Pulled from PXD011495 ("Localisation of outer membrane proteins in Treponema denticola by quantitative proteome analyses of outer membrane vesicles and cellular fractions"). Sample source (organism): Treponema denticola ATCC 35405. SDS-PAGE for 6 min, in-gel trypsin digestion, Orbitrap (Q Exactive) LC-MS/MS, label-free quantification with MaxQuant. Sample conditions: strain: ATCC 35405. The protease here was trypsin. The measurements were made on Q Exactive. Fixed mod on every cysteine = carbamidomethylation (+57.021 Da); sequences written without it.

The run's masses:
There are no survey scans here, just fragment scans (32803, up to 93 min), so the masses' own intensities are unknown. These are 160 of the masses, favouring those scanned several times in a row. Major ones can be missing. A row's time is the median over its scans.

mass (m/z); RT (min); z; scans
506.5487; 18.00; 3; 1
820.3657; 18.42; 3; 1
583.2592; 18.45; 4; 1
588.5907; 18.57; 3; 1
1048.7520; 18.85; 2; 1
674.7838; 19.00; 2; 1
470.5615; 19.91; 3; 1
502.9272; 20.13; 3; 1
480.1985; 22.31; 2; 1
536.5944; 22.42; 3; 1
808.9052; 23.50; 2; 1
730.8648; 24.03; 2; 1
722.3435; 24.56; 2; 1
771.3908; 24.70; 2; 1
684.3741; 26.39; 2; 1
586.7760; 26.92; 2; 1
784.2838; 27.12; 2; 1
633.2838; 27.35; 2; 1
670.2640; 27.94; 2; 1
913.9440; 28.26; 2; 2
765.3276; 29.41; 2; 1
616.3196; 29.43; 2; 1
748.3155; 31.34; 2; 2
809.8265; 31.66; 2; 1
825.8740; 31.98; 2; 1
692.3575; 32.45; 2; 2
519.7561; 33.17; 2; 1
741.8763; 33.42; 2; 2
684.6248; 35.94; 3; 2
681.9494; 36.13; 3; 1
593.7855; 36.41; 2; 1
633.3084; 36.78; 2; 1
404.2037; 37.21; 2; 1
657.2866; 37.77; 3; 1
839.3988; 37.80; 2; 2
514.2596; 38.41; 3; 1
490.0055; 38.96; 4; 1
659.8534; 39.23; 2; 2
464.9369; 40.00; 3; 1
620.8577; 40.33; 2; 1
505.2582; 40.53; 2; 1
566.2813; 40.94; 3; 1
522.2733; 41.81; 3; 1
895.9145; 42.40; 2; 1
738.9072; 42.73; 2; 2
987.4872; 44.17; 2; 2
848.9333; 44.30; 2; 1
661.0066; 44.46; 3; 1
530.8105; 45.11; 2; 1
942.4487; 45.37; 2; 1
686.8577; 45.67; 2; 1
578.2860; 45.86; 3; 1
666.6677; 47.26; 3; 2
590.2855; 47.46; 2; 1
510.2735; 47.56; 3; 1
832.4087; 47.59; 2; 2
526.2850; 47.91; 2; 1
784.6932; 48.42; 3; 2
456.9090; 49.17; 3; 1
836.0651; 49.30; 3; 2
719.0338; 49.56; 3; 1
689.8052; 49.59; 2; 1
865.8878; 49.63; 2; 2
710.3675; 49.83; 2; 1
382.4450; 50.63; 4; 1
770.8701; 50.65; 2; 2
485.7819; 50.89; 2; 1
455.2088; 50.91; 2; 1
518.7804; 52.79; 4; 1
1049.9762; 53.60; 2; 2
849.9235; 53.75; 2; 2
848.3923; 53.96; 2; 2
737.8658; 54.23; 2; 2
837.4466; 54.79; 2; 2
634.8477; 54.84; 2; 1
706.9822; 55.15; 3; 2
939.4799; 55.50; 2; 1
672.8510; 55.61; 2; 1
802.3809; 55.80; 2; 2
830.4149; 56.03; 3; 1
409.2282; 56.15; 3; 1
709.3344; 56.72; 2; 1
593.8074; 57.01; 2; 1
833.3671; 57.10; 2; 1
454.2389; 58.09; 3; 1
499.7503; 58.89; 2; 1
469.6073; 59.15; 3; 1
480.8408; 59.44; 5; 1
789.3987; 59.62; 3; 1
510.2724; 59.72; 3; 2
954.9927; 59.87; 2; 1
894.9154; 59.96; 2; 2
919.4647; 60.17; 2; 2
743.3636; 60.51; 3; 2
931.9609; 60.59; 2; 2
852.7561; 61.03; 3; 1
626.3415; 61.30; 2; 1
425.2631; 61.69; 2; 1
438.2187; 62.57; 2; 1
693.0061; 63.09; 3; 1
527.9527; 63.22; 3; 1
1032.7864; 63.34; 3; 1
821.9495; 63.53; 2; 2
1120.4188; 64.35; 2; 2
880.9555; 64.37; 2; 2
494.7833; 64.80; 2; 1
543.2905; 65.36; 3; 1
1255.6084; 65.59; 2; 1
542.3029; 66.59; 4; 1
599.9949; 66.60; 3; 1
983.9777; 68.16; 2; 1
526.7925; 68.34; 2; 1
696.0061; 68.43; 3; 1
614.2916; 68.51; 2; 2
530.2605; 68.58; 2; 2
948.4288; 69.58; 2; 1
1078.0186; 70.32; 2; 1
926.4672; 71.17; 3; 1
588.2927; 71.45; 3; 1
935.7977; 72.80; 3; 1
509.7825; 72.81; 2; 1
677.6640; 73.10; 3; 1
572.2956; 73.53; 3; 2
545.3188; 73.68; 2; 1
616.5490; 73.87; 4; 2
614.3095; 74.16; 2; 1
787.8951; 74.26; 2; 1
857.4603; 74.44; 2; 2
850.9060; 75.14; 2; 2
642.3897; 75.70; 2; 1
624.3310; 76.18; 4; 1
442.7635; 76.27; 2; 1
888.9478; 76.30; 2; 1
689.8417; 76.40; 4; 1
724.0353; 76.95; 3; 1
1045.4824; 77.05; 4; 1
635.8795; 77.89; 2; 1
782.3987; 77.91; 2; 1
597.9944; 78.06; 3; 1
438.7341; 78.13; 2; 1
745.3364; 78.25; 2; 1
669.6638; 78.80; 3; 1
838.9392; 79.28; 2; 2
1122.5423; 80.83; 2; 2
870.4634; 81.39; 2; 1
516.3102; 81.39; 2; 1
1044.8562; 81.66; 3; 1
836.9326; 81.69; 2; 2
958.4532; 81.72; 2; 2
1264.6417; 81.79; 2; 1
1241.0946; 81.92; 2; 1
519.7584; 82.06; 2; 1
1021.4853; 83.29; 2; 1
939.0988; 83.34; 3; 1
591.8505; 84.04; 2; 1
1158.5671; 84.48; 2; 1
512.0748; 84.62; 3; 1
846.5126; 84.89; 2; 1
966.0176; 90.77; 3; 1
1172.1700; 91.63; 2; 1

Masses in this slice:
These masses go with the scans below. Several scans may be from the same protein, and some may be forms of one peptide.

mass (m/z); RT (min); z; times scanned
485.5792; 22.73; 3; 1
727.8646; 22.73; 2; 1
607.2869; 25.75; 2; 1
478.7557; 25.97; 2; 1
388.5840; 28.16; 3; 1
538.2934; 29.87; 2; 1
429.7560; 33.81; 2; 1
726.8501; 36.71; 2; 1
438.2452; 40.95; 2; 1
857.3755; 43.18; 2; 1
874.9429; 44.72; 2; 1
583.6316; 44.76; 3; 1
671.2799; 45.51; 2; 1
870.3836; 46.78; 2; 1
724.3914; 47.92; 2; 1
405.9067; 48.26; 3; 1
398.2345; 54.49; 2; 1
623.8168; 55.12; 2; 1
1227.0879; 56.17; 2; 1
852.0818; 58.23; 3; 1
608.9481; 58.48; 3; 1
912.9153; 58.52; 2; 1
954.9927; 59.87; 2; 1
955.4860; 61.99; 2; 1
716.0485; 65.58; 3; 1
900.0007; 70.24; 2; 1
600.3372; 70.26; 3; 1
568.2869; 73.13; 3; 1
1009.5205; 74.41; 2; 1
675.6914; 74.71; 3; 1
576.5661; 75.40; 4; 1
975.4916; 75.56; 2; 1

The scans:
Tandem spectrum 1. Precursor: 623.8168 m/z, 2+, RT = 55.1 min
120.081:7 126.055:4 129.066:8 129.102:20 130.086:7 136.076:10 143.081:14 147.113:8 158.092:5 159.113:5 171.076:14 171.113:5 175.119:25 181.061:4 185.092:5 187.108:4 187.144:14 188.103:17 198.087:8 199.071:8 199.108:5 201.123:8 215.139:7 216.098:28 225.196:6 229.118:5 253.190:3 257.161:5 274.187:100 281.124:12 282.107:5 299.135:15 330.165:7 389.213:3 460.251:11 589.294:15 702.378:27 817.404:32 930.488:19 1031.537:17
Ions assigned: y1 +R at 175.119; y2 +V at 274.187; y3 +D at 389.213; y4 +A at 460.251; y5 +E at 589.294; y6 +I at 702.378; y7 +D at 817.404; y8 +L at 930.488; y9 +T at 1031.537; b2 +NT at 216.098; y1-NH3 at 158.092; y2-NH3 at 257.161; b2-H2O at 198.087; b2-NH3 at 199.071; b3-H2O at 299.135; a2 at 188.103; int(TL-CO) at 187.144; int(LD-CO) at 201.123; int(TL) at 215.139; int(LD) at 229.118; int(TLD) at 330.165
Sequences that fit:
1. NTTLDIEADVR (99%)

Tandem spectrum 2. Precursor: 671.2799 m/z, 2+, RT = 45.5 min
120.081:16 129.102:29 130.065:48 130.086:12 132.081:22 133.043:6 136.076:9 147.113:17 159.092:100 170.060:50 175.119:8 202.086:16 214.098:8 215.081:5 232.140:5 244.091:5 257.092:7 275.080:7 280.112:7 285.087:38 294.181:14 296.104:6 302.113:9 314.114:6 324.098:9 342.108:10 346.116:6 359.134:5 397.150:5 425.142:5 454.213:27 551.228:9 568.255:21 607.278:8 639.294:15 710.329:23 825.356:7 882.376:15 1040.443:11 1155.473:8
Ions assigned: y1 +K at 147.113; y2 +F at 294.181; y3 +C at 454.213; y4 +N at 568.255; y5 +A at 639.294; y6 +A at 710.329; y7 +D at 825.356; y8 +G at 882.376; y10 +GT at 1040.443; y11 +D at 1155.473; b2 +WD at 302.113; b3 +G at 359.134; y1-H2O at 129.102; y1-NH3 at 130.086; y4-NH3 at 551.228; int(GDA) at 244.091; int(NC) at 275.080; int(ANC) at 346.116; imm. F at 120.081; imm. C(cam) at 133.043; imm. W at 159.092
Sequences that fit:
1. WDGTGDAANCFK (99%)

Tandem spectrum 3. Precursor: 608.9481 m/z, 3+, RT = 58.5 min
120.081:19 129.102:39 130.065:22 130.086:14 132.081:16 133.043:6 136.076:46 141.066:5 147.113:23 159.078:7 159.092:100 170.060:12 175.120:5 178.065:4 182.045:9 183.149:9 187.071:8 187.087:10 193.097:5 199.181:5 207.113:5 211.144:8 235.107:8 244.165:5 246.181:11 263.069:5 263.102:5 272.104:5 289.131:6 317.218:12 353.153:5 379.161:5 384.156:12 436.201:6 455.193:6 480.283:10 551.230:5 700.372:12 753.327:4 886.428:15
Ions assigned: y1 +K at 147.113; y2 +V at 246.181; y3 +A at 317.218; y4 +Y at 480.283; y6 +GY at 700.372; y8 +GE at 886.428; b2 +CK at 289.131; b3 +F at 436.201; b4 +D at 551.230; b6 +TT at 753.327; y1-H2O at 129.102; y1-NH3 at 130.086; b2-NH3 at 272.104; a1 at 133.043; int(GE-CO) at 159.078; int(GE) at 187.071; int(YA-CO) at 207.113; int(YA) at 235.107; int(FD) at 263.102; int(GYY) at 384.156; int(GYYA) at 455.193; imm. F at 120.081; imm. Y at 136.076; imm. W at 159.092
Sequences that fit:
1. CKFDTTWGEGYYAVK (99%)

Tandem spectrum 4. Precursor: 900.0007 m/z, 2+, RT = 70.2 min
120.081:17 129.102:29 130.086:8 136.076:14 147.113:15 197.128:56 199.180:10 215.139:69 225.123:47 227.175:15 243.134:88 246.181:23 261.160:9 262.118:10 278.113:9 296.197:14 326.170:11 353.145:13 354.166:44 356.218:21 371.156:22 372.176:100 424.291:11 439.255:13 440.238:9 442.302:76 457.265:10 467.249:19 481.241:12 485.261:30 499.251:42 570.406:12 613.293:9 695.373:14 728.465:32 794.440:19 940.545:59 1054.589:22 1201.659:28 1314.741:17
Ions assigned: y1 +K at 147.113; y2 +V at 246.181; y4 +PV at 442.302; y7 +GTK at 728.465; y9 +PD at 940.545; y10 +N at 1054.589; y11 +F at 1201.659; y12 +L at 1314.741; b2 +EL at 243.134; b3 +E at 372.176; b4 +I at 485.261; y1-H2O at 129.102; y1-NH3 at 130.086; y4-H2O at 424.291; b2-H2O at 225.123; b3-H2O at 354.166; b4-H2O at 467.249; a2 at 215.139; a4 at 457.265; int(PV) at 197.128; int(IL-CO) at 199.180; int(IL) at 227.175; int(LF) at 261.160; int(FN) at 262.118; int(PVV) at 296.197; int(LEI) at 356.218; int(PDGT) at 371.156; int(PDGTK) at 499.251; imm. F at 120.081
Sequences that fit:
1. ELEILFNPDGTKPVVK (99%)

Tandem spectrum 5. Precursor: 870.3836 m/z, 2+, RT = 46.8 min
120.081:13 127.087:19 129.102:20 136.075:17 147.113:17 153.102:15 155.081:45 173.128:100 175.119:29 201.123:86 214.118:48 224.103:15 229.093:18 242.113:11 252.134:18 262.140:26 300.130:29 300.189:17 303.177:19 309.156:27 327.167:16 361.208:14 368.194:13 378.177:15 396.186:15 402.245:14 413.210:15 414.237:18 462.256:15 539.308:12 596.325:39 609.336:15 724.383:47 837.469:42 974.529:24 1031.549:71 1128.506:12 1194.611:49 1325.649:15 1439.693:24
Ions assigned: y1 +K at 147.113; y2 +D at 262.140; y3 +V at 361.208; y4 +T at 462.256; y10 at 1128.506; b2 +[Delta:H(2)C(2)]-AG at 155.081; b3 +P at 252.134; b4 +G at 309.156; b5 +S at 396.186; y1-H2O at 129.102; b5-H2O at 378.177; a2 at 127.087; a5 at 368.194; int(PGS-H2O) at 224.103; int(PGS) at 242.113; imm. F at 120.081
Sequences that fit:
1. [Delta:H(2)C(2)]-AGPGSTDSDTTDFTVDK (90%)

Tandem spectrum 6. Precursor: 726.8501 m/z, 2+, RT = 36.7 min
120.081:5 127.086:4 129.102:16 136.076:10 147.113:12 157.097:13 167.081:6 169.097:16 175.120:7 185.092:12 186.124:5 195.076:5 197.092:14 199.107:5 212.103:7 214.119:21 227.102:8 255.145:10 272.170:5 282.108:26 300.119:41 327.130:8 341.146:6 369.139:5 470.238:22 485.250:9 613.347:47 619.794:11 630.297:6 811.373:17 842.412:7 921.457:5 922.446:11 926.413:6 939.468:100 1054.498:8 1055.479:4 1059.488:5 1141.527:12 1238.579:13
Ions assigned: y1 +K at 147.113; y4 +FRY at 613.347; y6 +ND at 842.412; y7 +P at 939.468; y7 2+ at 470.238; y8 +D at 1054.498; y9 +S at 1141.527; y10 +P at 1238.579; y10 2+ at 619.794; b2 +VN at 214.119; y1-H2O at 129.102; y7-H2O at 921.457; y7-NH3 at 922.446; b2-NH3 at 197.092; a2 at 186.124; int(PS-CO) at 157.097; int(PS-H2O) at 167.081; int(PS) at 185.092; int(NP) at 212.103; int(PSD-H2O) at 282.108; int(PSD) at 300.119; int(DPN) at 327.130; int(PNDFR) at 630.297; imm. F at 120.081; imm. Y at 136.076
Sequences that fit:
1. VNPSDPNDFRYK isolated at M+1 (99%)

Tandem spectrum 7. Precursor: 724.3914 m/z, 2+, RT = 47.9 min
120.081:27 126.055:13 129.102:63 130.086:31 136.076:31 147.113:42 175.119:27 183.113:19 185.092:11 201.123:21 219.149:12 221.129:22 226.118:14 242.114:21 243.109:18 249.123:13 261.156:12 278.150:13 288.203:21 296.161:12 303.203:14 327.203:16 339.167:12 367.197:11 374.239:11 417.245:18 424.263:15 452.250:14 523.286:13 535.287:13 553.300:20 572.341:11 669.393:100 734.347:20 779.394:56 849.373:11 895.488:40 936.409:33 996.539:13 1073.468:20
Ions assigned: y1 +K at 147.113; y3 +GV at 303.203; y4 +A at 374.239; y6 +PT at 572.341; y7 +P at 669.393; y9 +PE at 895.488; y10 +T at 996.539; b4 at 339.167; b5 +L at 452.250; b6 +T at 553.300; b8 +PE at 779.394; y1-H2O at 129.102; y1-NH3 at 130.086; b6-H2O at 535.287; int(PS) at 185.092; int(PSG) at 242.114; int(PPT-H2O) at 278.150; int(PPT) at 296.161; int(PPTA) at 367.197; int(PPTAGV) at 523.286
Sequences that fit:
1. PPSGLTPEPPTAGVK (98%)

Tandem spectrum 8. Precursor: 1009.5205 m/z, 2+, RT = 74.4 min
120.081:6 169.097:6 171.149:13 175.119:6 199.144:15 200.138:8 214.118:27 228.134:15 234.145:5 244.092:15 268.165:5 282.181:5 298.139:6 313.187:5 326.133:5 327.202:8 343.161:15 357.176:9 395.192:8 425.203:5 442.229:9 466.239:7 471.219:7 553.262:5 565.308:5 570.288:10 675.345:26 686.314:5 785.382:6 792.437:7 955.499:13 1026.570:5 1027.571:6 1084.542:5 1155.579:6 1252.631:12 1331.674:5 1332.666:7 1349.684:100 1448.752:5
Ions assigned: y1 +R at 175.119; y4 +GAY at 466.239; y5 +V at 565.308; y8 +GAV at 792.437; y9 +Y at 955.499; y10 +E at 1084.542; y11 +A at 1155.579; y12 +P at 1252.631; y13 +P at 1349.684; y13 2+ at 675.345; y14 +V at 1448.752; b2 +VN at 214.118; b3 +L at 327.202; b4 +D at 442.229; b5 +Q at 570.288; y13-H2O at 1331.674; y13-NH3 at 1332.666; b4-NH3 at 425.203; b5-NH3 at 553.262; int(PA) at 169.097; int(VV-CO) at 171.149; int(VV) at 199.144; int(NL-CO) at 200.138; int(NL) at 228.134; int(DQ) at 244.092; int(PAE) at 298.139; int(NLD) at 343.161; int(LDQ) at 357.176; int(PPAE) at 395.192; int(NLDQ) at 471.219
Sequences that fit:
1. VNLDQVPPAEYGAVVGAYR (99%)

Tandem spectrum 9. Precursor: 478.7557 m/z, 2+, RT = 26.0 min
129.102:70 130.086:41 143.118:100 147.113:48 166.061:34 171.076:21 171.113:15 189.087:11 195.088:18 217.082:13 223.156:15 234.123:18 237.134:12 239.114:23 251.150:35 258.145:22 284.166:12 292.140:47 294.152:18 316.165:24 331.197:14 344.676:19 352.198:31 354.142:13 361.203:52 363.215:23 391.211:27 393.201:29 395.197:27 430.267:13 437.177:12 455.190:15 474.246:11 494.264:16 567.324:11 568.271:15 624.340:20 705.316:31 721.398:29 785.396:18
Ions assigned: y1 +K at 147.113; b2 +TD at 217.082; b4 +TH at 455.190; b5 +L at 568.271; y1-H2O at 129.102; y1-NH3 at 130.086; y2-H2O at 258.145; b4-H2O at 437.177; a2 at 189.087
Sequences that fit:
1. TDTHLIEK (90%)

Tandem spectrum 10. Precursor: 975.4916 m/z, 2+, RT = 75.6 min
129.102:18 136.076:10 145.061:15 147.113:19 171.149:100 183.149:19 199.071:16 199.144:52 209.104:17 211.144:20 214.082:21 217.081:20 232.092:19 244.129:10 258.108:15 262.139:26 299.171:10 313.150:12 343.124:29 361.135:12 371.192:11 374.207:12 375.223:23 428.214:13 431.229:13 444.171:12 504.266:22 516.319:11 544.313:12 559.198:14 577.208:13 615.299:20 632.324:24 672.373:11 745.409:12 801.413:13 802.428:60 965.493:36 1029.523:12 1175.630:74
Ions assigned: y1 +K at 147.113; y2 +D at 262.139; y3 +L at 375.223; y4 +E at 504.266; y5 +Q at 632.324; y6 +L at 745.409; y7 +G at 802.428; y8 +Y at 965.493; y10 +PL at 1175.630; b2 +VV at 199.144; y1-H2O at 129.102; y2-H2O at 244.129; y5-NH3 at 615.299; a2 at 171.149; int(SG) at 145.061; int(PL-CO) at 183.149; int(SE-H2O) at 199.071; int(PL) at 211.144; int(SGS-H2O) at 214.082; int(SE) at 217.081; int(SGS) at 232.092; int(QE) at 258.108; int(GLQ) at 299.171; int(SGSE) at 361.135; int(LQE) at 371.192; int(PLY) at 374.207; int(GLQE) at 428.214; int(PLYG) at 431.229; int(PLYGL) at 544.313; int(PLYGLQ) at 672.373; imm. Y at 136.076
Sequences that fit:
1. VVSGSETDPLYGLQELDK (99%)

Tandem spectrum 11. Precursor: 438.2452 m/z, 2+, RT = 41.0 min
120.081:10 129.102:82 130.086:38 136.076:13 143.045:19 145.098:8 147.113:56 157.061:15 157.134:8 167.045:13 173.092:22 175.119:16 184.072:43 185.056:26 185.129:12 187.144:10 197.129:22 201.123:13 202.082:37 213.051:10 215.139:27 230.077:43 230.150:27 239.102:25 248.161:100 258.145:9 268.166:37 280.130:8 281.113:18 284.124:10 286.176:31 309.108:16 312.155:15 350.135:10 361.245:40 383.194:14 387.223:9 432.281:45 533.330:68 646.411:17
Ions assigned: y1 +K at 147.113; y2 +T at 248.161; y3 +L at 361.245; y4 +A at 432.281; y5 +T at 533.330; y6 +L at 646.411; b2 +ND at 230.077; y1-H2O at 129.102; y1-NH3 at 130.086; y2-H2O at 230.150; b2-NH3 at 213.051; a2 at 202.082; int(TA-CO) at 145.098; int(AL-CO) at 157.134; int(TA) at 173.092; int(AL) at 185.129; int(LT-CO) at 187.144; int(LT-H2O) at 197.129; int(LT) at 215.139; int(LTA-H2O) at 268.166; int(LTA) at 286.176; int(TALT) at 387.223
Sequences that fit:
1. NDLTALTK (99%)

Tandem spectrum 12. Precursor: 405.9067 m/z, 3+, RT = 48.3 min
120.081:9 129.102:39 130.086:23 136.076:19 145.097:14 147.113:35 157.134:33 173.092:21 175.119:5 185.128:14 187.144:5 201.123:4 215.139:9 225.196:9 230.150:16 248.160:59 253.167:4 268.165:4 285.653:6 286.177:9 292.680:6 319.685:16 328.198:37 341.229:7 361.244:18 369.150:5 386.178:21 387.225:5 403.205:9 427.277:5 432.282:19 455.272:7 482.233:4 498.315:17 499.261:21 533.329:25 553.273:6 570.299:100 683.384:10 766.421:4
Against scan 11, the neutral mass is about 340.22 Da heavier. Shared peaks include that scan's y1, y2, y3, y4 and y5. Moved by the same mass: that scan's b2 to 570.299 (b5 here).
Ions assigned: y1 +K at 147.113; y2 +T at 248.160; y3 +L at 361.244; y4 +A at 432.282; y5 +T at 533.329; b2 +AL at 185.128; b3 +R at 341.229; b4 +N at 455.272; b5 +D at 570.299; b5 2+ at 285.653; b6 +L at 683.384; y1-H2O at 129.102; y1-NH3 at 130.086; y2-H2O at 230.150; b5-NH3 at 553.273; b7-H2O at 766.421; a2 at 157.134; a4 at 427.277; int(TA-CO) at 145.097; int(TA) at 173.092; int(LT-CO) at 187.144; int(LT) at 215.139; int(LTA-H2O) at 268.165; int(LTA) at 286.177; int(RND) at 386.178; int(TALT) at 387.225; int(LRND) at 499.261
Sequences that fit:
1. ALRNDLTALTK (99%)

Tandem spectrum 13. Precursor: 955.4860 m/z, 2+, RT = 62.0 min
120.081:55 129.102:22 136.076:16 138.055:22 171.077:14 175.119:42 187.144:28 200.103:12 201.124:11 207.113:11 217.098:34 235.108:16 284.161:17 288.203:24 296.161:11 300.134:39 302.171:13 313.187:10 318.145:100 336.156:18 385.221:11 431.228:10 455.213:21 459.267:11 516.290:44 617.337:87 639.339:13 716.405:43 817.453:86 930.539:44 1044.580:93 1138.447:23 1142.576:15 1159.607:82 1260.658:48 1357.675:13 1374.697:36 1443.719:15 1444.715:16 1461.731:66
Ions assigned: y1 +R at 175.119; y2 +L at 288.203; y4 +GN at 459.267; y5 +G at 516.290; y6 +T at 617.337; y7 +V at 716.405; y8 +T at 817.453; y9 +I at 930.539; y10 +N at 1044.580; y11 +N[Deamidated] at 1159.607; y12 +T at 1260.658; y13 +N at 1374.697; y14 +S at 1461.731; b2 +FS at 235.108; b3 +T at 336.156; y3-NH3 at 385.221; y11-NH3 at 1142.576; y13-NH3 at 1357.675; y14-H2O at 1443.719; y14-NH3 at 1444.715; b2-H2O at 217.098; b3-H2O at 318.145; b4-H2O at 431.228; a2 at 207.113; int(LS) at 201.124; int(STL-H2O) at 284.161; int(STL) at 302.171; imm. F at 120.081
Sequences that fit:
1. FSTLSNTN[Deamidated]NITVTGGNLR (95%)

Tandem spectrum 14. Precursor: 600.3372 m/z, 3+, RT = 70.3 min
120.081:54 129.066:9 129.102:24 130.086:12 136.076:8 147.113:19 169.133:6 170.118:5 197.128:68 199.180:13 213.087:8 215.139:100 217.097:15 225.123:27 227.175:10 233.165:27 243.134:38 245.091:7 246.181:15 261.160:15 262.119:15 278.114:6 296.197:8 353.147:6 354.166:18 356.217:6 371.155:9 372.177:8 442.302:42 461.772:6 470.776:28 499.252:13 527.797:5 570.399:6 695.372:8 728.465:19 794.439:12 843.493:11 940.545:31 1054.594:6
The same neutral mass as scan 4, at another charge and at about the same time. The peaks in common include scan 4's b2, b3, y1, y2, y4, y7, y9 and y10.
Ions assigned: y1 +K at 147.113; y2 +V at 246.181; y4 +PV at 442.302; y5 +K at 570.399; y7 +GT at 728.465; y8 +D at 843.493; y9 +P at 940.545; y9 2+ at 470.776; y10 +N at 1054.594; y10 2+ at 527.797; b2 +EL at 243.134; b3 +E at 372.177; y1-H2O at 129.102; y1-NH3 at 130.086; y9-H2O 2+ at 461.772; b2-H2O at 225.123; b3-H2O at 354.166; a2 at 215.139; int(PV-CO) at 169.133; int(PV) at 197.128; int(IL-CO) at 199.180; int(PD) at 213.087; int(IL) at 227.175; int(LF-CO) at 233.165; int(LF) at 261.160; int(FN) at 262.119; int(PVV) at 296.197; int(LEI) at 356.217; int(PDGT) at 371.155; int(PDGTK) at 499.252; imm. F at 120.081
Sequences that fit:
1. ELEILFNPDGTKPVVK (99%)

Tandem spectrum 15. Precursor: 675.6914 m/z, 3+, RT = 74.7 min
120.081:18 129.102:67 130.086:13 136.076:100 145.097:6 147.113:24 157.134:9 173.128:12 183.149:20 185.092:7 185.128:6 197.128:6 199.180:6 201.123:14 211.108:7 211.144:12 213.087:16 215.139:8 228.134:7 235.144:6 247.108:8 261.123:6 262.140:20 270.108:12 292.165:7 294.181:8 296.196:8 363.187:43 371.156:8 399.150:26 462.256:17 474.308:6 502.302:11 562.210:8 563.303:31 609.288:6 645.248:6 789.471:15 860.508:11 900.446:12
Ions assigned: y1 +K at 147.113; y2 +D at 262.140; y3 +T at 363.187; y4 +V at 462.256; y5 +T at 563.303; y7 +IL at 789.471; y8 +A at 860.508; b2 +KY at 292.165; b4 +PI at 502.302; b8 at 900.446; y1-H2O at 129.102; y1-NH3 at 130.086; a4 at 474.308; int(AI-CO) at 157.134; int(TV-CO) at 173.128; int(PI-CO) at 183.149; int(PD-CO) at 185.092; int(AI) at 185.128; int(LT-H2O) at 197.128; int(TV) at 201.123; int(PI) at 211.144; int(PD) at 213.087; int(LT) at 215.139; int(YP) at 261.123; int(PDG) at 270.108; int(PDGE) at 399.150; int(PDGEY) at 562.210; int(PIPDGE) at 609.288; imm. Y at 136.076
Sequences that fit:
1. KYPIPDGEYTAILTVTDK isolated at M+1 (99%)

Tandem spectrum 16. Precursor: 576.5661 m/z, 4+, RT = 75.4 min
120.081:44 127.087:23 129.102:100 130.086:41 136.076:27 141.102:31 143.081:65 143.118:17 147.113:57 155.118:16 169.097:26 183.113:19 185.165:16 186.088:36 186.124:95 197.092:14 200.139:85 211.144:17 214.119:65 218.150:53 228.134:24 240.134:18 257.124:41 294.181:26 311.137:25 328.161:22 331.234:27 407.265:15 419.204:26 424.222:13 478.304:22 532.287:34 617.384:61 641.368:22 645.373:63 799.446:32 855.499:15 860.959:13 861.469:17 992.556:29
Ions assigned: y1 +K at 147.113; y2 +A at 218.150; y3 +L at 331.234; y4 +F at 478.304; y5 +Y at 641.368; y7 +TI at 855.499; y8 +H at 992.556; y15 2+ at 860.959; b2 +AA at 143.081; b3 +N at 257.124; y1-H2O at 129.102; y1-NH3 at 130.086; y2-H2O at 200.139; int(NVN) at 328.161; int(IYF) at 424.222; imm. F at 120.081; imm. Y at 136.076
Sequences that fit:
1. AANVNISGLDDKIHTIYFLAK (99%)

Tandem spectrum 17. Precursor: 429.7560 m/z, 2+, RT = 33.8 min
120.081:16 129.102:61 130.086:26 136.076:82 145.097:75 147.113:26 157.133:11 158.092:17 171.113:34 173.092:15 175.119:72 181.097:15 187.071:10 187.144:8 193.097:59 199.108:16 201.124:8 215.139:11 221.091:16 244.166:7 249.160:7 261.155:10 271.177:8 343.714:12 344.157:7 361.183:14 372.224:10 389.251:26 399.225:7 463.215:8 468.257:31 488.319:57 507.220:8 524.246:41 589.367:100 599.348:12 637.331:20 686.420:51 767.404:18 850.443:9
Ions assigned: y1 +R at 175.119; y3 +TI at 389.251; y4 +V at 488.319; y5 +T at 589.367; y6 +P at 686.420; y6 2+ at 343.714; b2 +TA at 173.092; y1-NH3 at 158.092; y2-NH3 at 271.177; y3-NH3 at 372.224; a2 at 145.097; int(PT-CO) at 171.113; int(PT-H2O) at 181.097; int(TI-CO) at 187.144; int(PT) at 199.108; int(TV) at 201.124; int(TI) at 215.139; int(PTVT) at 399.225
Sequences that fit:
1. TAPTVTIR (99%)

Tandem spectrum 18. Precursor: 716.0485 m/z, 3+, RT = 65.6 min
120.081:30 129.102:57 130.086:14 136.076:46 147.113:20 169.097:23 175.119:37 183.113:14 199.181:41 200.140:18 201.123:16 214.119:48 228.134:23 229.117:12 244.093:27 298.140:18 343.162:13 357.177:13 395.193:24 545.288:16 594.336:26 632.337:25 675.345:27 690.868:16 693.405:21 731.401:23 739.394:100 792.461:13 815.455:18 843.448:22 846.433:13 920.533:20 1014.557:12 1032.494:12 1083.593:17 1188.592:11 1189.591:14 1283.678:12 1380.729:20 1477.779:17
Compared with scan 8, this peptide measures about 128.10 Da heavier. The peaks in common include scan 8's b2. Shifted by that mass: scan 8's y4 to 594.336 (y5 here), y5 to 693.405 (y6 here), y8 to 920.533 (y9 here), y9 to 1083.593 (y10 here), y11 to 1283.678 (y12 here).
Ions assigned: y1 +K at 147.113; y5 at 594.336; y6 +V at 693.405; y9 +GAV at 920.533; y10 +Y at 1083.593; y12 +AE at 1283.678; y13 +P at 1380.729; y13 2+ at 690.868; y14 +P at 1477.779; y14 2+ at 739.394; b2 +VN at 214.119; y1-H2O at 129.102; y1-NH3 at 130.086; b8-NH3 at 846.433; int(PA) at 169.097; int(NL-CO) at 200.140; int(LD-CO) at 201.123; int(NL) at 228.134; int(LD) at 229.117; int(DQ) at 244.093; int(PAE) at 298.140; int(NLD) at 343.162; int(LDQ) at 357.177; int(PPAE) at 395.193; imm. Y at 136.076
Sequences that fit:
1. VNLDQVPPAEYGAVVGAYRK (99%)

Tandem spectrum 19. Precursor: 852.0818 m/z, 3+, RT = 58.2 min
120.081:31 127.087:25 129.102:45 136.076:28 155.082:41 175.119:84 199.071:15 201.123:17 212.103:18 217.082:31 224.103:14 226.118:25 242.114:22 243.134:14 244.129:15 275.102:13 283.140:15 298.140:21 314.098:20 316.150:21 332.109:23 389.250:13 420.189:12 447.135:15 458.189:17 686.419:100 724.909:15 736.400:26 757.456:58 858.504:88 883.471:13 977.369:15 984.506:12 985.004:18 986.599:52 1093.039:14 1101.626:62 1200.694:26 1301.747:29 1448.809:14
Ions assigned: y1 +R at 175.119; y3 +TI at 389.250; y6 +PTV at 686.419; y7 +A at 757.456; y8 +T at 858.504; y9 +K at 986.599; y10 +D at 1101.626; y11 +V at 1200.694; y12 +T at 1301.747; y13 +F at 1448.809; y13 2+ at 724.909; y16 2+ +TTD at 883.471; y18 2+ +SD at 984.506; b3 +AGP at 226.118; b4 +G at 283.140; int(GP-CO) at 127.087; int(GP) at 155.082; int(TD-H2O) at 199.071; int(TV) at 201.123; int(GPG) at 212.103; int(TD) at 217.082; int(PGS-H2O) at 224.103; int(PGS) at 242.114; int(DK) at 244.129; int(TVD-H2O) at 298.140; int(TVD) at 316.150; int(PGSTD) at 458.189; imm. F at 120.081; y18 2+ iso1 at 985.004
Sequences that fit:
1. AGPGSTDSDTTDFTVDKTAPTVTIR isolated at M+1 (99%)

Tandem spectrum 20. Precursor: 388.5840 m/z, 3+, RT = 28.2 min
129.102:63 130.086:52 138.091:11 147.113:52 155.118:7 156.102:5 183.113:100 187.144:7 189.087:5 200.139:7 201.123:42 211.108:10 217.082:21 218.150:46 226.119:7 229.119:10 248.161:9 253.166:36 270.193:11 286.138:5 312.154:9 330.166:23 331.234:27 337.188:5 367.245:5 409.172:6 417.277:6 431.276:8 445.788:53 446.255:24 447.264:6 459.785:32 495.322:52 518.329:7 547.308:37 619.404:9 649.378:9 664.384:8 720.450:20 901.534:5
Ions assigned: y1 +K at 147.113; b2 +IR at 270.193; b3 +P at 367.245; b7 2+ at 431.276; b8 2+ +G at 459.785; y1-H2O at 129.102; y1-NH3 at 130.086; b2-NH3 at 253.166; b5-NH3 at 619.404; b8-NH3 at 901.534; int(PIRPQG) at 649.378
Sequences that fit:
1. IRPIRPQGVK (99%)

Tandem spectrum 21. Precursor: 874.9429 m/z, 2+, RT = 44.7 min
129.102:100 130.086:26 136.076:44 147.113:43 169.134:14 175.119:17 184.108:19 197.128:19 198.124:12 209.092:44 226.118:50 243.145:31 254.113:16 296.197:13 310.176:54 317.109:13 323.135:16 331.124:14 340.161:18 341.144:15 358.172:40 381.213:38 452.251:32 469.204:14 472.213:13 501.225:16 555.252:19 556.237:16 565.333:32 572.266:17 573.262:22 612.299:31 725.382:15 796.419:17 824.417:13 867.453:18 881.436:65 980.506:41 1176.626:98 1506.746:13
Ions assigned: y1 +K at 147.113; y2 +Y at 310.176; y3 +A at 381.213; y4 +A at 452.251; y5 +L at 565.333; y8 +GSD at 824.417; y9 +G at 881.436; y10 +V at 980.506; y12 +PV at 1176.626; y15 +DNT at 1506.746; b2 +NK at 243.145; b3 +D at 358.172; b4 +N at 472.213; b5 +T at 573.262; y1-H2O at 129.102; y1-NH3 at 130.086; b2-NH3 at 226.118; b3-H2O at 340.161; b3-NH3 at 341.144; b5-H2O at 555.252; b5-NH3 at 556.237; int(PV-CO) at 169.134; int(PV) at 197.128; int(PVV) at 296.197; int(GGSD) at 317.109; int(DNT) at 331.124; imm. Y at 136.076
Sequences that fit:
1. NKDNTPVVGGSDLAAYK (99%)

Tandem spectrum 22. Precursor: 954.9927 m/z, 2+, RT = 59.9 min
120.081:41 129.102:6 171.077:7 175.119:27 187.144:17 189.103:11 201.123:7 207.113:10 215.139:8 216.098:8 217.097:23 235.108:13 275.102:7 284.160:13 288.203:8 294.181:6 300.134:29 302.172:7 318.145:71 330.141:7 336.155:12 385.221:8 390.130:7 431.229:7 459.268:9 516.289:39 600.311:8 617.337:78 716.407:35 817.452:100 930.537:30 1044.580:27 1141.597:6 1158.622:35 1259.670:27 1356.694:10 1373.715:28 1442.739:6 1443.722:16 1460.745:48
Relative to scan 13, the neutral mass is about 0.99 Da lighter. Shared peaks include scan 13's y2, y4, y5, y6, y7, y8, y9 and y10. Shifted by that mass: that scan's y11 to 1158.622, y12 to 1259.670, y13 to 1373.715, y14 to 1460.745.
Ions assigned: y1 +R at 175.119; y2 +L at 288.203; y4 +GN at 459.268; y5 +G at 516.289; y6 +T at 617.337; y7 +V at 716.407; y8 +T at 817.452; y9 +I at 930.537; y10 +N at 1044.580; y11 +N at 1158.622; y12 +T at 1259.670; y13 +N at 1373.715; y14 +S at 1460.745; b2 +FS at 235.108; b3 +T at 336.155; y3-NH3 at 385.221; y6-NH3 at 600.311; y11-NH3 at 1141.597; y13-NH3 at 1356.694; y14-H2O at 1442.739; y14-NH3 at 1443.722; b2-H2O at 217.097; b3-H2O at 318.145; b4-H2O at 431.229; a2 at 207.113; int(TL-CO) at 187.144; int(LS) at 201.123; int(TL) at 215.139; int(NT) at 216.098; int(STL-H2O) at 284.160; int(STL) at 302.172; int(NTN) at 330.141; imm. F at 120.081
Sequences that fit:
1. FSTLSNTNNITVTGGNLR (99%)

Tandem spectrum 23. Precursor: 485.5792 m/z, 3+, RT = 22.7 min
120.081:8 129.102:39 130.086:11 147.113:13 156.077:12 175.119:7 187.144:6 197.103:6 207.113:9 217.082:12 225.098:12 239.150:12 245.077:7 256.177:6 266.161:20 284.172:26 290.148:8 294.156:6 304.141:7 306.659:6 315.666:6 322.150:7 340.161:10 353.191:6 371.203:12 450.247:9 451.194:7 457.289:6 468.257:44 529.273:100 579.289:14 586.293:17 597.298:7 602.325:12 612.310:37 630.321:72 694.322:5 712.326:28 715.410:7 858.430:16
Ions assigned: y1 +K at 147.113; y2 +H at 284.172; y3 +S at 371.203; y4 +P at 468.257; y5 +E at 597.298; y6 +D at 712.326; b2 +VR at 256.177; b5 +GTD at 529.273; b6 +T at 630.321; b6 2+ at 315.666; b8 +ID at 858.430; y1-H2O at 129.102; y1-NH3 at 130.086; y2-H2O at 266.161; y3-H2O at 353.191; y4-H2O at 450.247; y5-H2O at 579.289; y5-H2O 2+ at 290.148; y6-H2O at 694.322; b2-NH3 at 239.150; b2-NH3 2+ at 120.081; b6-H2O at 612.310; b6-H2O 2+ at 306.659; a6 at 602.325; int(SH-CO) at 197.103; int(TD) at 217.082; int(SH) at 225.098; int(DE) at 245.077; int(PSH-H2O) at 304.141; int(PSH) at 322.150; int(EPSH) at 451.194
Sequences that fit:
1. VRGTDTIDEPSHK (99%)

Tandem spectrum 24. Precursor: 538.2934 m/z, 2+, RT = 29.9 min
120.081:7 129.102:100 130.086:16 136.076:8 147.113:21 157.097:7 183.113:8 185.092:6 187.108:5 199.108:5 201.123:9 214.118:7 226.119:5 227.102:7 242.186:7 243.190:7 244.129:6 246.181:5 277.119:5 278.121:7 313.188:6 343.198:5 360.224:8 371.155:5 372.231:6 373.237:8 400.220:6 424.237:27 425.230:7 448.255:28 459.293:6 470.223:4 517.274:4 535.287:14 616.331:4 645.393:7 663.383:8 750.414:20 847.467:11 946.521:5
Ions assigned: y1 +K at 147.113; y4 +PGF at 448.255; y5 +S at 535.287; y6 +K at 663.383; y7 +S at 750.414; y8 +P at 847.467; y8 2+ at 424.237; y1-H2O at 129.102; y1-NH3 at 130.086; y5-H2O at 517.274; a2 at 201.123; int(PSK) at 313.188; int(PSKS) at 400.220; imm. F at 120.081
Sequences that fit:
1. LDPSKSPGFK (99%)
Likely interfering peptide: KDSVSVVNVK [z=2] - b2 at 244.129; y2 at 246.181; y3 at 360.224; y4 at 459.293; b6 at 616.331; y6 at 645.393; y9 at 946.521

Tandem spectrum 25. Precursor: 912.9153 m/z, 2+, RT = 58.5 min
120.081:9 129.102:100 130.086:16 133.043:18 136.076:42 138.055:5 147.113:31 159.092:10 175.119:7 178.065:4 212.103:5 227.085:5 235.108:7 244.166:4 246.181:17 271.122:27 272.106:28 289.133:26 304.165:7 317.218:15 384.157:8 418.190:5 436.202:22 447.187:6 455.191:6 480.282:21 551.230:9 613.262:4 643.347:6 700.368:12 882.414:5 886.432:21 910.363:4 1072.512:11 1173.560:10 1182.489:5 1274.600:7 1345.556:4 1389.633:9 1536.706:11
Same neutral mass as scan 3, in a different charge state and at about the same time. Recurring here: that scan's b3, b4, y1, y2, y3, y4, y6 and y8.
Ions assigned: y1 +K at 147.113; y2 +V at 246.181; y3 +A at 317.218; y4 +Y at 480.282; y5 +Y at 643.347; y6 +G at 700.368; y8 +GE at 886.432; y9 +W at 1072.512; y10 +T at 1173.560; y11 +T at 1274.600; y12 +D at 1389.633; y13 +F at 1536.706; b2 +CK at 289.133; b3 +F at 436.202; b4 +D at 551.230; b10 at 1182.489; b11 +Y at 1345.556; y1-H2O at 129.102; y1-NH3 at 130.086; b2-H2O at 271.122; b2-NH3 at 272.106; b3-H2O at 418.190; a1 at 133.043; int(YA) at 235.108; int(GYY) at 384.157; int(GYYA) at 455.191; imm. F at 120.081; imm. Y at 136.076; imm. W at 159.092
Sequences that fit:
1. CKFDTTWGEGYYAVK (99%)

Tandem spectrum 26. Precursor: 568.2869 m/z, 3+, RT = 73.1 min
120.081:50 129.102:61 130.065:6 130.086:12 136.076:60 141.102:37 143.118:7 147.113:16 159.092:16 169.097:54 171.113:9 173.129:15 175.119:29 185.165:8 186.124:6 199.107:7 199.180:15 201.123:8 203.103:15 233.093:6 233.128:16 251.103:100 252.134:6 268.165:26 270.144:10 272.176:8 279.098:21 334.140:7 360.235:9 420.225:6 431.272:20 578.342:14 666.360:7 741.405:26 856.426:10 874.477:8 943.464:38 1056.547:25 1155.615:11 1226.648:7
Ions assigned: y1 +R at 175.119; y3 +GK at 360.235; y4 +A at 431.272; y5 +F at 578.342; y6 +Y at 741.405; y7 +D at 856.426; y8 +S at 943.464; y9 +I at 1056.547; y10 +V at 1155.615; y11 +A at 1226.648; b2 +DY at 279.098; a2 at 251.103; int(PA-CO) at 141.102; int(AV-CO) at 143.118; int(PA) at 169.097; int(AV) at 171.113; int(IS-CO) at 173.129; int(GK) at 186.124; int(TP) at 199.107; int(IS) at 201.123; int(TPA-H2O) at 252.134; int(PAV) at 268.165; int(TPA) at 270.144; imm. F at 120.081; imm. Y at 136.076
Sequences that fit:
1. DYTPAVISDYFAGKR (99%)

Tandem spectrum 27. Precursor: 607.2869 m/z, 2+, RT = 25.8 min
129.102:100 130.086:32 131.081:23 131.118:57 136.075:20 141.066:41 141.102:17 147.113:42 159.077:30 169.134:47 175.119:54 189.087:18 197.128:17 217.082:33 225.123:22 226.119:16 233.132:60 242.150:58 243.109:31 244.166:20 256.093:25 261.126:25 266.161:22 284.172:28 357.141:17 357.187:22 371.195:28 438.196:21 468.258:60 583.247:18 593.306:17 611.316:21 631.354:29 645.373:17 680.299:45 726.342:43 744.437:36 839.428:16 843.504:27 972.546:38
Relative to scan 23, this peptide measures about 241.16 Da lighter. Shared peaks include scan 23's y1, y2 and y4.
Ions assigned: y1 +K at 147.113; y2 +H at 284.172; y4 +PS at 468.258; y5 +E[Methyl] at 611.316; y6 +D at 726.342; y7 +I at 839.428; b2 +GT at 159.077; y1-H2O at 129.102; y1-NH3 at 130.086; y2-H2O at 266.161; y5-H2O at 593.306; b2-H2O at 141.066; b3-H2O at 256.093; b4-H2O at 357.141; a2 at 131.081
Sequences that fit:
1. GTDTIDE[Methyl]PSHK (90%)

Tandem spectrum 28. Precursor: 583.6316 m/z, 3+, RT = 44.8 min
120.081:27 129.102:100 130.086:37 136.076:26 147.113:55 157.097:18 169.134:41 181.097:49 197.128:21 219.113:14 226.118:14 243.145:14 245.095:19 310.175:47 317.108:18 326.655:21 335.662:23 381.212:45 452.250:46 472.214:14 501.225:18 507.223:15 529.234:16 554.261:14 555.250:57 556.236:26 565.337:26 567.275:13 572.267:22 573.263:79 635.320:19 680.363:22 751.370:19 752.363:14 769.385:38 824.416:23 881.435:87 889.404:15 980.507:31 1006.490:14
The same neutral mass as scan 21, in a different charge state and at about the same time. Recurring here: scan 21's y1, y2, y3, y4, y5, y8, y9 and y10.
Ions assigned: y1 +K at 147.113; y2 +Y at 310.175; y3 +A at 381.212; y4 +A at 452.250; y5 +L at 565.337; y6 +D at 680.363; y8 +GS at 824.416; y9 +G at 881.435; y10 +V at 980.507; b2 +NK at 243.145; b4 +DN at 472.214; b5 +T at 573.263; b6 2+ +P at 335.662; b7 +V at 769.385; y1-H2O at 129.102; y1-NH3 at 130.086; b2-NH3 at 226.118; b5-H2O at 555.250; b5-NH3 at 556.236; b6-H2O 2+ at 326.655; b7-H2O at 751.370; b7-NH3 at 752.363; int(VG) at 157.097; int(PV-CO) at 169.134; int(PV) at 197.128; int(GGSD) at 317.108; imm. Y at 136.076
Sequences that fit:
1. NKDNTPVVGGSDLAAYK (99%)

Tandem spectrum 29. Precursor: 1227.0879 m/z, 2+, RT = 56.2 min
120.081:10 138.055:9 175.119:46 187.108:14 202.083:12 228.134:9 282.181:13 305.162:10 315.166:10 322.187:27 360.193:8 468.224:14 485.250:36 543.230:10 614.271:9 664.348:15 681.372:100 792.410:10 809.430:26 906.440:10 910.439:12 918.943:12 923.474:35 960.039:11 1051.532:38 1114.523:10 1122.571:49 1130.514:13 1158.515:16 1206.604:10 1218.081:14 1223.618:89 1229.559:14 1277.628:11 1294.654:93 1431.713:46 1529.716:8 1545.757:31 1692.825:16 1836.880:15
Ions assigned: y1 +R at 175.119; y2 +F at 322.187; y3 +Y at 485.250; y5 +PV at 681.372; y6 +Q at 809.430; y7 +N at 923.474; y8 +Q at 1051.532; y9 +A at 1122.571; y10 +T at 1223.618; y11 +A at 1294.654; y12 +H at 1431.713; y13 +N at 1545.757; y14 +F at 1692.825; y16 +GS at 1836.880; y16 2+ at 918.943; b2 +VS at 187.108; b11 at 1158.515; b12 +A at 1229.559; y2-NH3 at 305.162; y3-NH3 at 468.224; y5-NH3 at 664.348; y6-NH3 at 792.410; y7-NH3 at 906.440; y11-NH3 at 1277.628; b3-H2O at 282.181; prec-NH3 2+ at 1218.081; int(NS) at 202.083; int(IN) at 228.134; int(SIN) at 315.166; int(PVY) at 360.193; imm. F at 120.081
Sequences that fit:
1. VSINSDGSFNHATAQNQPVYFR isolated at M+1 (99%)

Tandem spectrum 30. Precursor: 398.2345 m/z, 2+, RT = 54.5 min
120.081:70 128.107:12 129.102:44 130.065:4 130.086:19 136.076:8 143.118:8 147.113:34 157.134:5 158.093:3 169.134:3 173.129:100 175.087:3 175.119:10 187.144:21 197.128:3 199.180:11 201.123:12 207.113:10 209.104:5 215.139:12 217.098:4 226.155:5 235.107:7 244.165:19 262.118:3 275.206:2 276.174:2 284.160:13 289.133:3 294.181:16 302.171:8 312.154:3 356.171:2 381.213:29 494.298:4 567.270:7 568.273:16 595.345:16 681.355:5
Ions assigned: y1 +K at 147.113; y2 +F at 294.181; y3 +S at 381.213; y4 +I at 494.298; y5 +T at 595.345; b2 +SI at 201.123; b3 +T at 302.171; y1-H2O at 129.102; y1-NH3 at 130.086; b3-H2O at 284.160; a2 at 173.129; int(IT-CO) at 187.144; int(IT-H2O) at 197.128; int(SF-CO) at 207.113; int(IT) at 215.139; int(SF-H2O) at 217.098; int(SF) at 235.107; imm. F at 120.081
Sequences that fit:
1. SITISFK (85%)

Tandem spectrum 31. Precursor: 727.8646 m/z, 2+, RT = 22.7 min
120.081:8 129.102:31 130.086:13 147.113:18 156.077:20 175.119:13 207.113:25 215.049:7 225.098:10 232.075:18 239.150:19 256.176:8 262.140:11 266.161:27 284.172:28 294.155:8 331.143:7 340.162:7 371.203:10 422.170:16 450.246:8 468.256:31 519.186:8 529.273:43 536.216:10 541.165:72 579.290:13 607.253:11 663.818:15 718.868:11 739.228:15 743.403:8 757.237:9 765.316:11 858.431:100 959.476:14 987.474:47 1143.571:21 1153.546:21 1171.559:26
Same neutral mass as scan 23, at another charge and at about the same time. Shared peaks include scan 23's b2, b5, b8, y1, y2, y3 and y4.
Ions assigned: y1 +K at 147.113; y2 +H at 284.172; y3 +S at 371.203; y4 +P at 468.256; b2 +VR at 256.176; b5 +GTD at 529.273; b7 +TI at 743.403; b8 +D at 858.431; b9 +E at 987.474; b11 +PS at 1171.559; y1-H2O at 129.102; y1-NH3 at 130.086; y2-H2O at 266.161; y4-H2O at 450.246; y5-H2O at 579.290; b2-NH3 at 239.150; b11-H2O at 1153.546; a9 at 959.476; a11 at 1143.571; int(SH) at 225.098
Sequences that fit:
1. VRGTDTIDEPSHK (99%)

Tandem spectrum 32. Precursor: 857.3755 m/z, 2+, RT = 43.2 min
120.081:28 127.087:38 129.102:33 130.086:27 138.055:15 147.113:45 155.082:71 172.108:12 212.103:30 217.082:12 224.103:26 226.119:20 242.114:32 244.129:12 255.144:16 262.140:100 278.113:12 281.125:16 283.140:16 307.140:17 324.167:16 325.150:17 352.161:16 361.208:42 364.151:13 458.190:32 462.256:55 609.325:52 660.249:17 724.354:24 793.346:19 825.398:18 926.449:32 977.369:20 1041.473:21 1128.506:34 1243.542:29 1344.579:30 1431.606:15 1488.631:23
Compared with scan 5, this peptide measures about 26.02 Da lighter. The peaks in common include scan 5's y1, y2, y3, y4 and y10. Shifted by that mass: scan 5's b3 to 226.119, b4 to 283.140.
Ions assigned: y1 +K at 147.113; y2 +D at 262.140; y3 +V at 361.208; y4 +T at 462.256; y5 +F at 609.325; y6 +D at 724.354; y7 +T at 825.398; y8 +T at 926.449; y9 +D at 1041.473; y10 +S at 1128.506; y11 +D at 1243.542; y12 +T at 1344.579; y13 +S at 1431.606; y14 +G at 1488.631; y15 2+ +P at 793.346; b3 +AGP at 226.119; b4 +G at 283.140; y1-H2O at 129.102; y1-NH3 at 130.086; y2-H2O at 244.129; b5-H2O at 352.161; a4 at 255.144; int(GP-CO) at 127.087; int(GP) at 155.082; int(GPG) at 212.103; int(TD) at 217.082; int(PGS-H2O) at 224.103; int(PGS) at 242.114; int(TDF) at 364.151; int(PGSTD) at 458.190; imm. F at 120.081
Sequences that fit:
1. AGPGSTDSDTTDFTVDK (99%)

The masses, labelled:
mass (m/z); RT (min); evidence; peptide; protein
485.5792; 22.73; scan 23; VRGTDTIDEPSHK; Uncharacterized protein (Q73J68)
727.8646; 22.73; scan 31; VRGTDTIDEPSHK; Uncharacterized protein (Q73J68)
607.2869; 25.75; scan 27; GTDTIDE[Methyl]PSHK; Uncharacterized protein (Q73J68)
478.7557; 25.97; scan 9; TDTHLIEK; Uncharacterized protein (Q73J68)
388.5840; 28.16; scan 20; IRPIRPQGVK; Uncharacterized protein (Q73J68)
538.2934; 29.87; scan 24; LDPSKSPGFK; Uncharacterized protein (Q73J68)
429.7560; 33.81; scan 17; TAPTVTIR; Uncharacterized protein (Q73J68)
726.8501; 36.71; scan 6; VNPSDPNDFRYK isolated at M+1; Uncharacterized protein (Q73J68)
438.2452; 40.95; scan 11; NDLTALTK; Uncharacterized protein (Q73J68)
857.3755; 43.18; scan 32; AGPGSTDSDTTDFTVDK; Uncharacterized protein (Q73J68)
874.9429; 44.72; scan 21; NKDNTPVVGGSDLAAYK; Uncharacterized protein (Q73J68)
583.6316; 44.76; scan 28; NKDNTPVVGGSDLAAYK; Uncharacterized protein (Q73J68)
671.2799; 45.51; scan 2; WDGTGDAANCFK; Uncharacterized protein (Q73J68)
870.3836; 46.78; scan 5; [Delta:H(2)C(2)]-AGPGSTDSDTTDFTVDK; Uncharacterized protein (Q73J68)
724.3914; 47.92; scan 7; PPSGLTPEPPTAGVK; Uncharacterized protein (Q73J68)
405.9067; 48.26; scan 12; ALRNDLTALTK; Uncharacterized protein (Q73J68)
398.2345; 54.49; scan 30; SITISFK; Uncharacterized protein (Q73J68)
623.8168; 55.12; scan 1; NTTLDIEADVR; Uncharacterized protein (Q73J68)
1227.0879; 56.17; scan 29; VSINSDGSFNHATAQNQPVYFR isolated at M+1; Uncharacterized protein (Q73J68)
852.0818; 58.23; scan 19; AGPGSTDSDTTDFTVDKTAPTVTIR isolated at M+1; Uncharacterized protein (Q73J68)
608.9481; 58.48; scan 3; CKFDTTWGEGYYAVK; Uncharacterized protein (Q73J68)
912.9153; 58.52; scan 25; CKFDTTWGEGYYAVK; Uncharacterized protein (Q73J68)
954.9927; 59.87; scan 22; FSTLSNTNNITVTGGNLR; Uncharacterized protein (Q73J68)
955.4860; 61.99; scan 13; FSTLSNTN[Deamidated]NITVTGGNLR; Uncharacterized protein (Q73J68)
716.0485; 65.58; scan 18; VNLDQVPPAEYGAVVGAYRK; Uncharacterized protein (Q73J68)
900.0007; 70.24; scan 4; ELEILFNPDGTKPVVK; Uncharacterized protein (Q73J68)
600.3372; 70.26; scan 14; ELEILFNPDGTKPVVK; Uncharacterized protein (Q73J68)
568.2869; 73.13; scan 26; DYTPAVISDYFAGKR; Uncharacterized protein (Q73J68)
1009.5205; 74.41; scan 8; VNLDQVPPAEYGAVVGAYR; Uncharacterized protein (Q73J68)
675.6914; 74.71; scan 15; KYPIPDGEYTAILTVTDK isolated at M+1; Uncharacterized protein (Q73J68)
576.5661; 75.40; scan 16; AANVNISGLDDKIHTIYFLAK; Uncharacterized protein (Q73J68)
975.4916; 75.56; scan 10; VVSGSETDPLYGLQELDK; Uncharacterized protein (Q73J68)

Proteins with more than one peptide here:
- Scans 1, 2, 3, 4, 5, 6, 7, 8, 9, 10, 11, 12, 13, 14, 15, 16, 17, 18, 19, 20, 21, 22, 23, 24, 25, 26, 27, 28, 29, 30, 31 and 32: 26 peptides of Uncharacterized protein (TDE_2708, Q73J68). These scans cover residues 13-19, 65-82, 175-192, 238-252, 265-275, 292-301, 341-357, 368-387, 392-409, 412-439, 467-487, 516-573, 595-609, 655-674, 692-707 and 797-818 of its 2120 residues.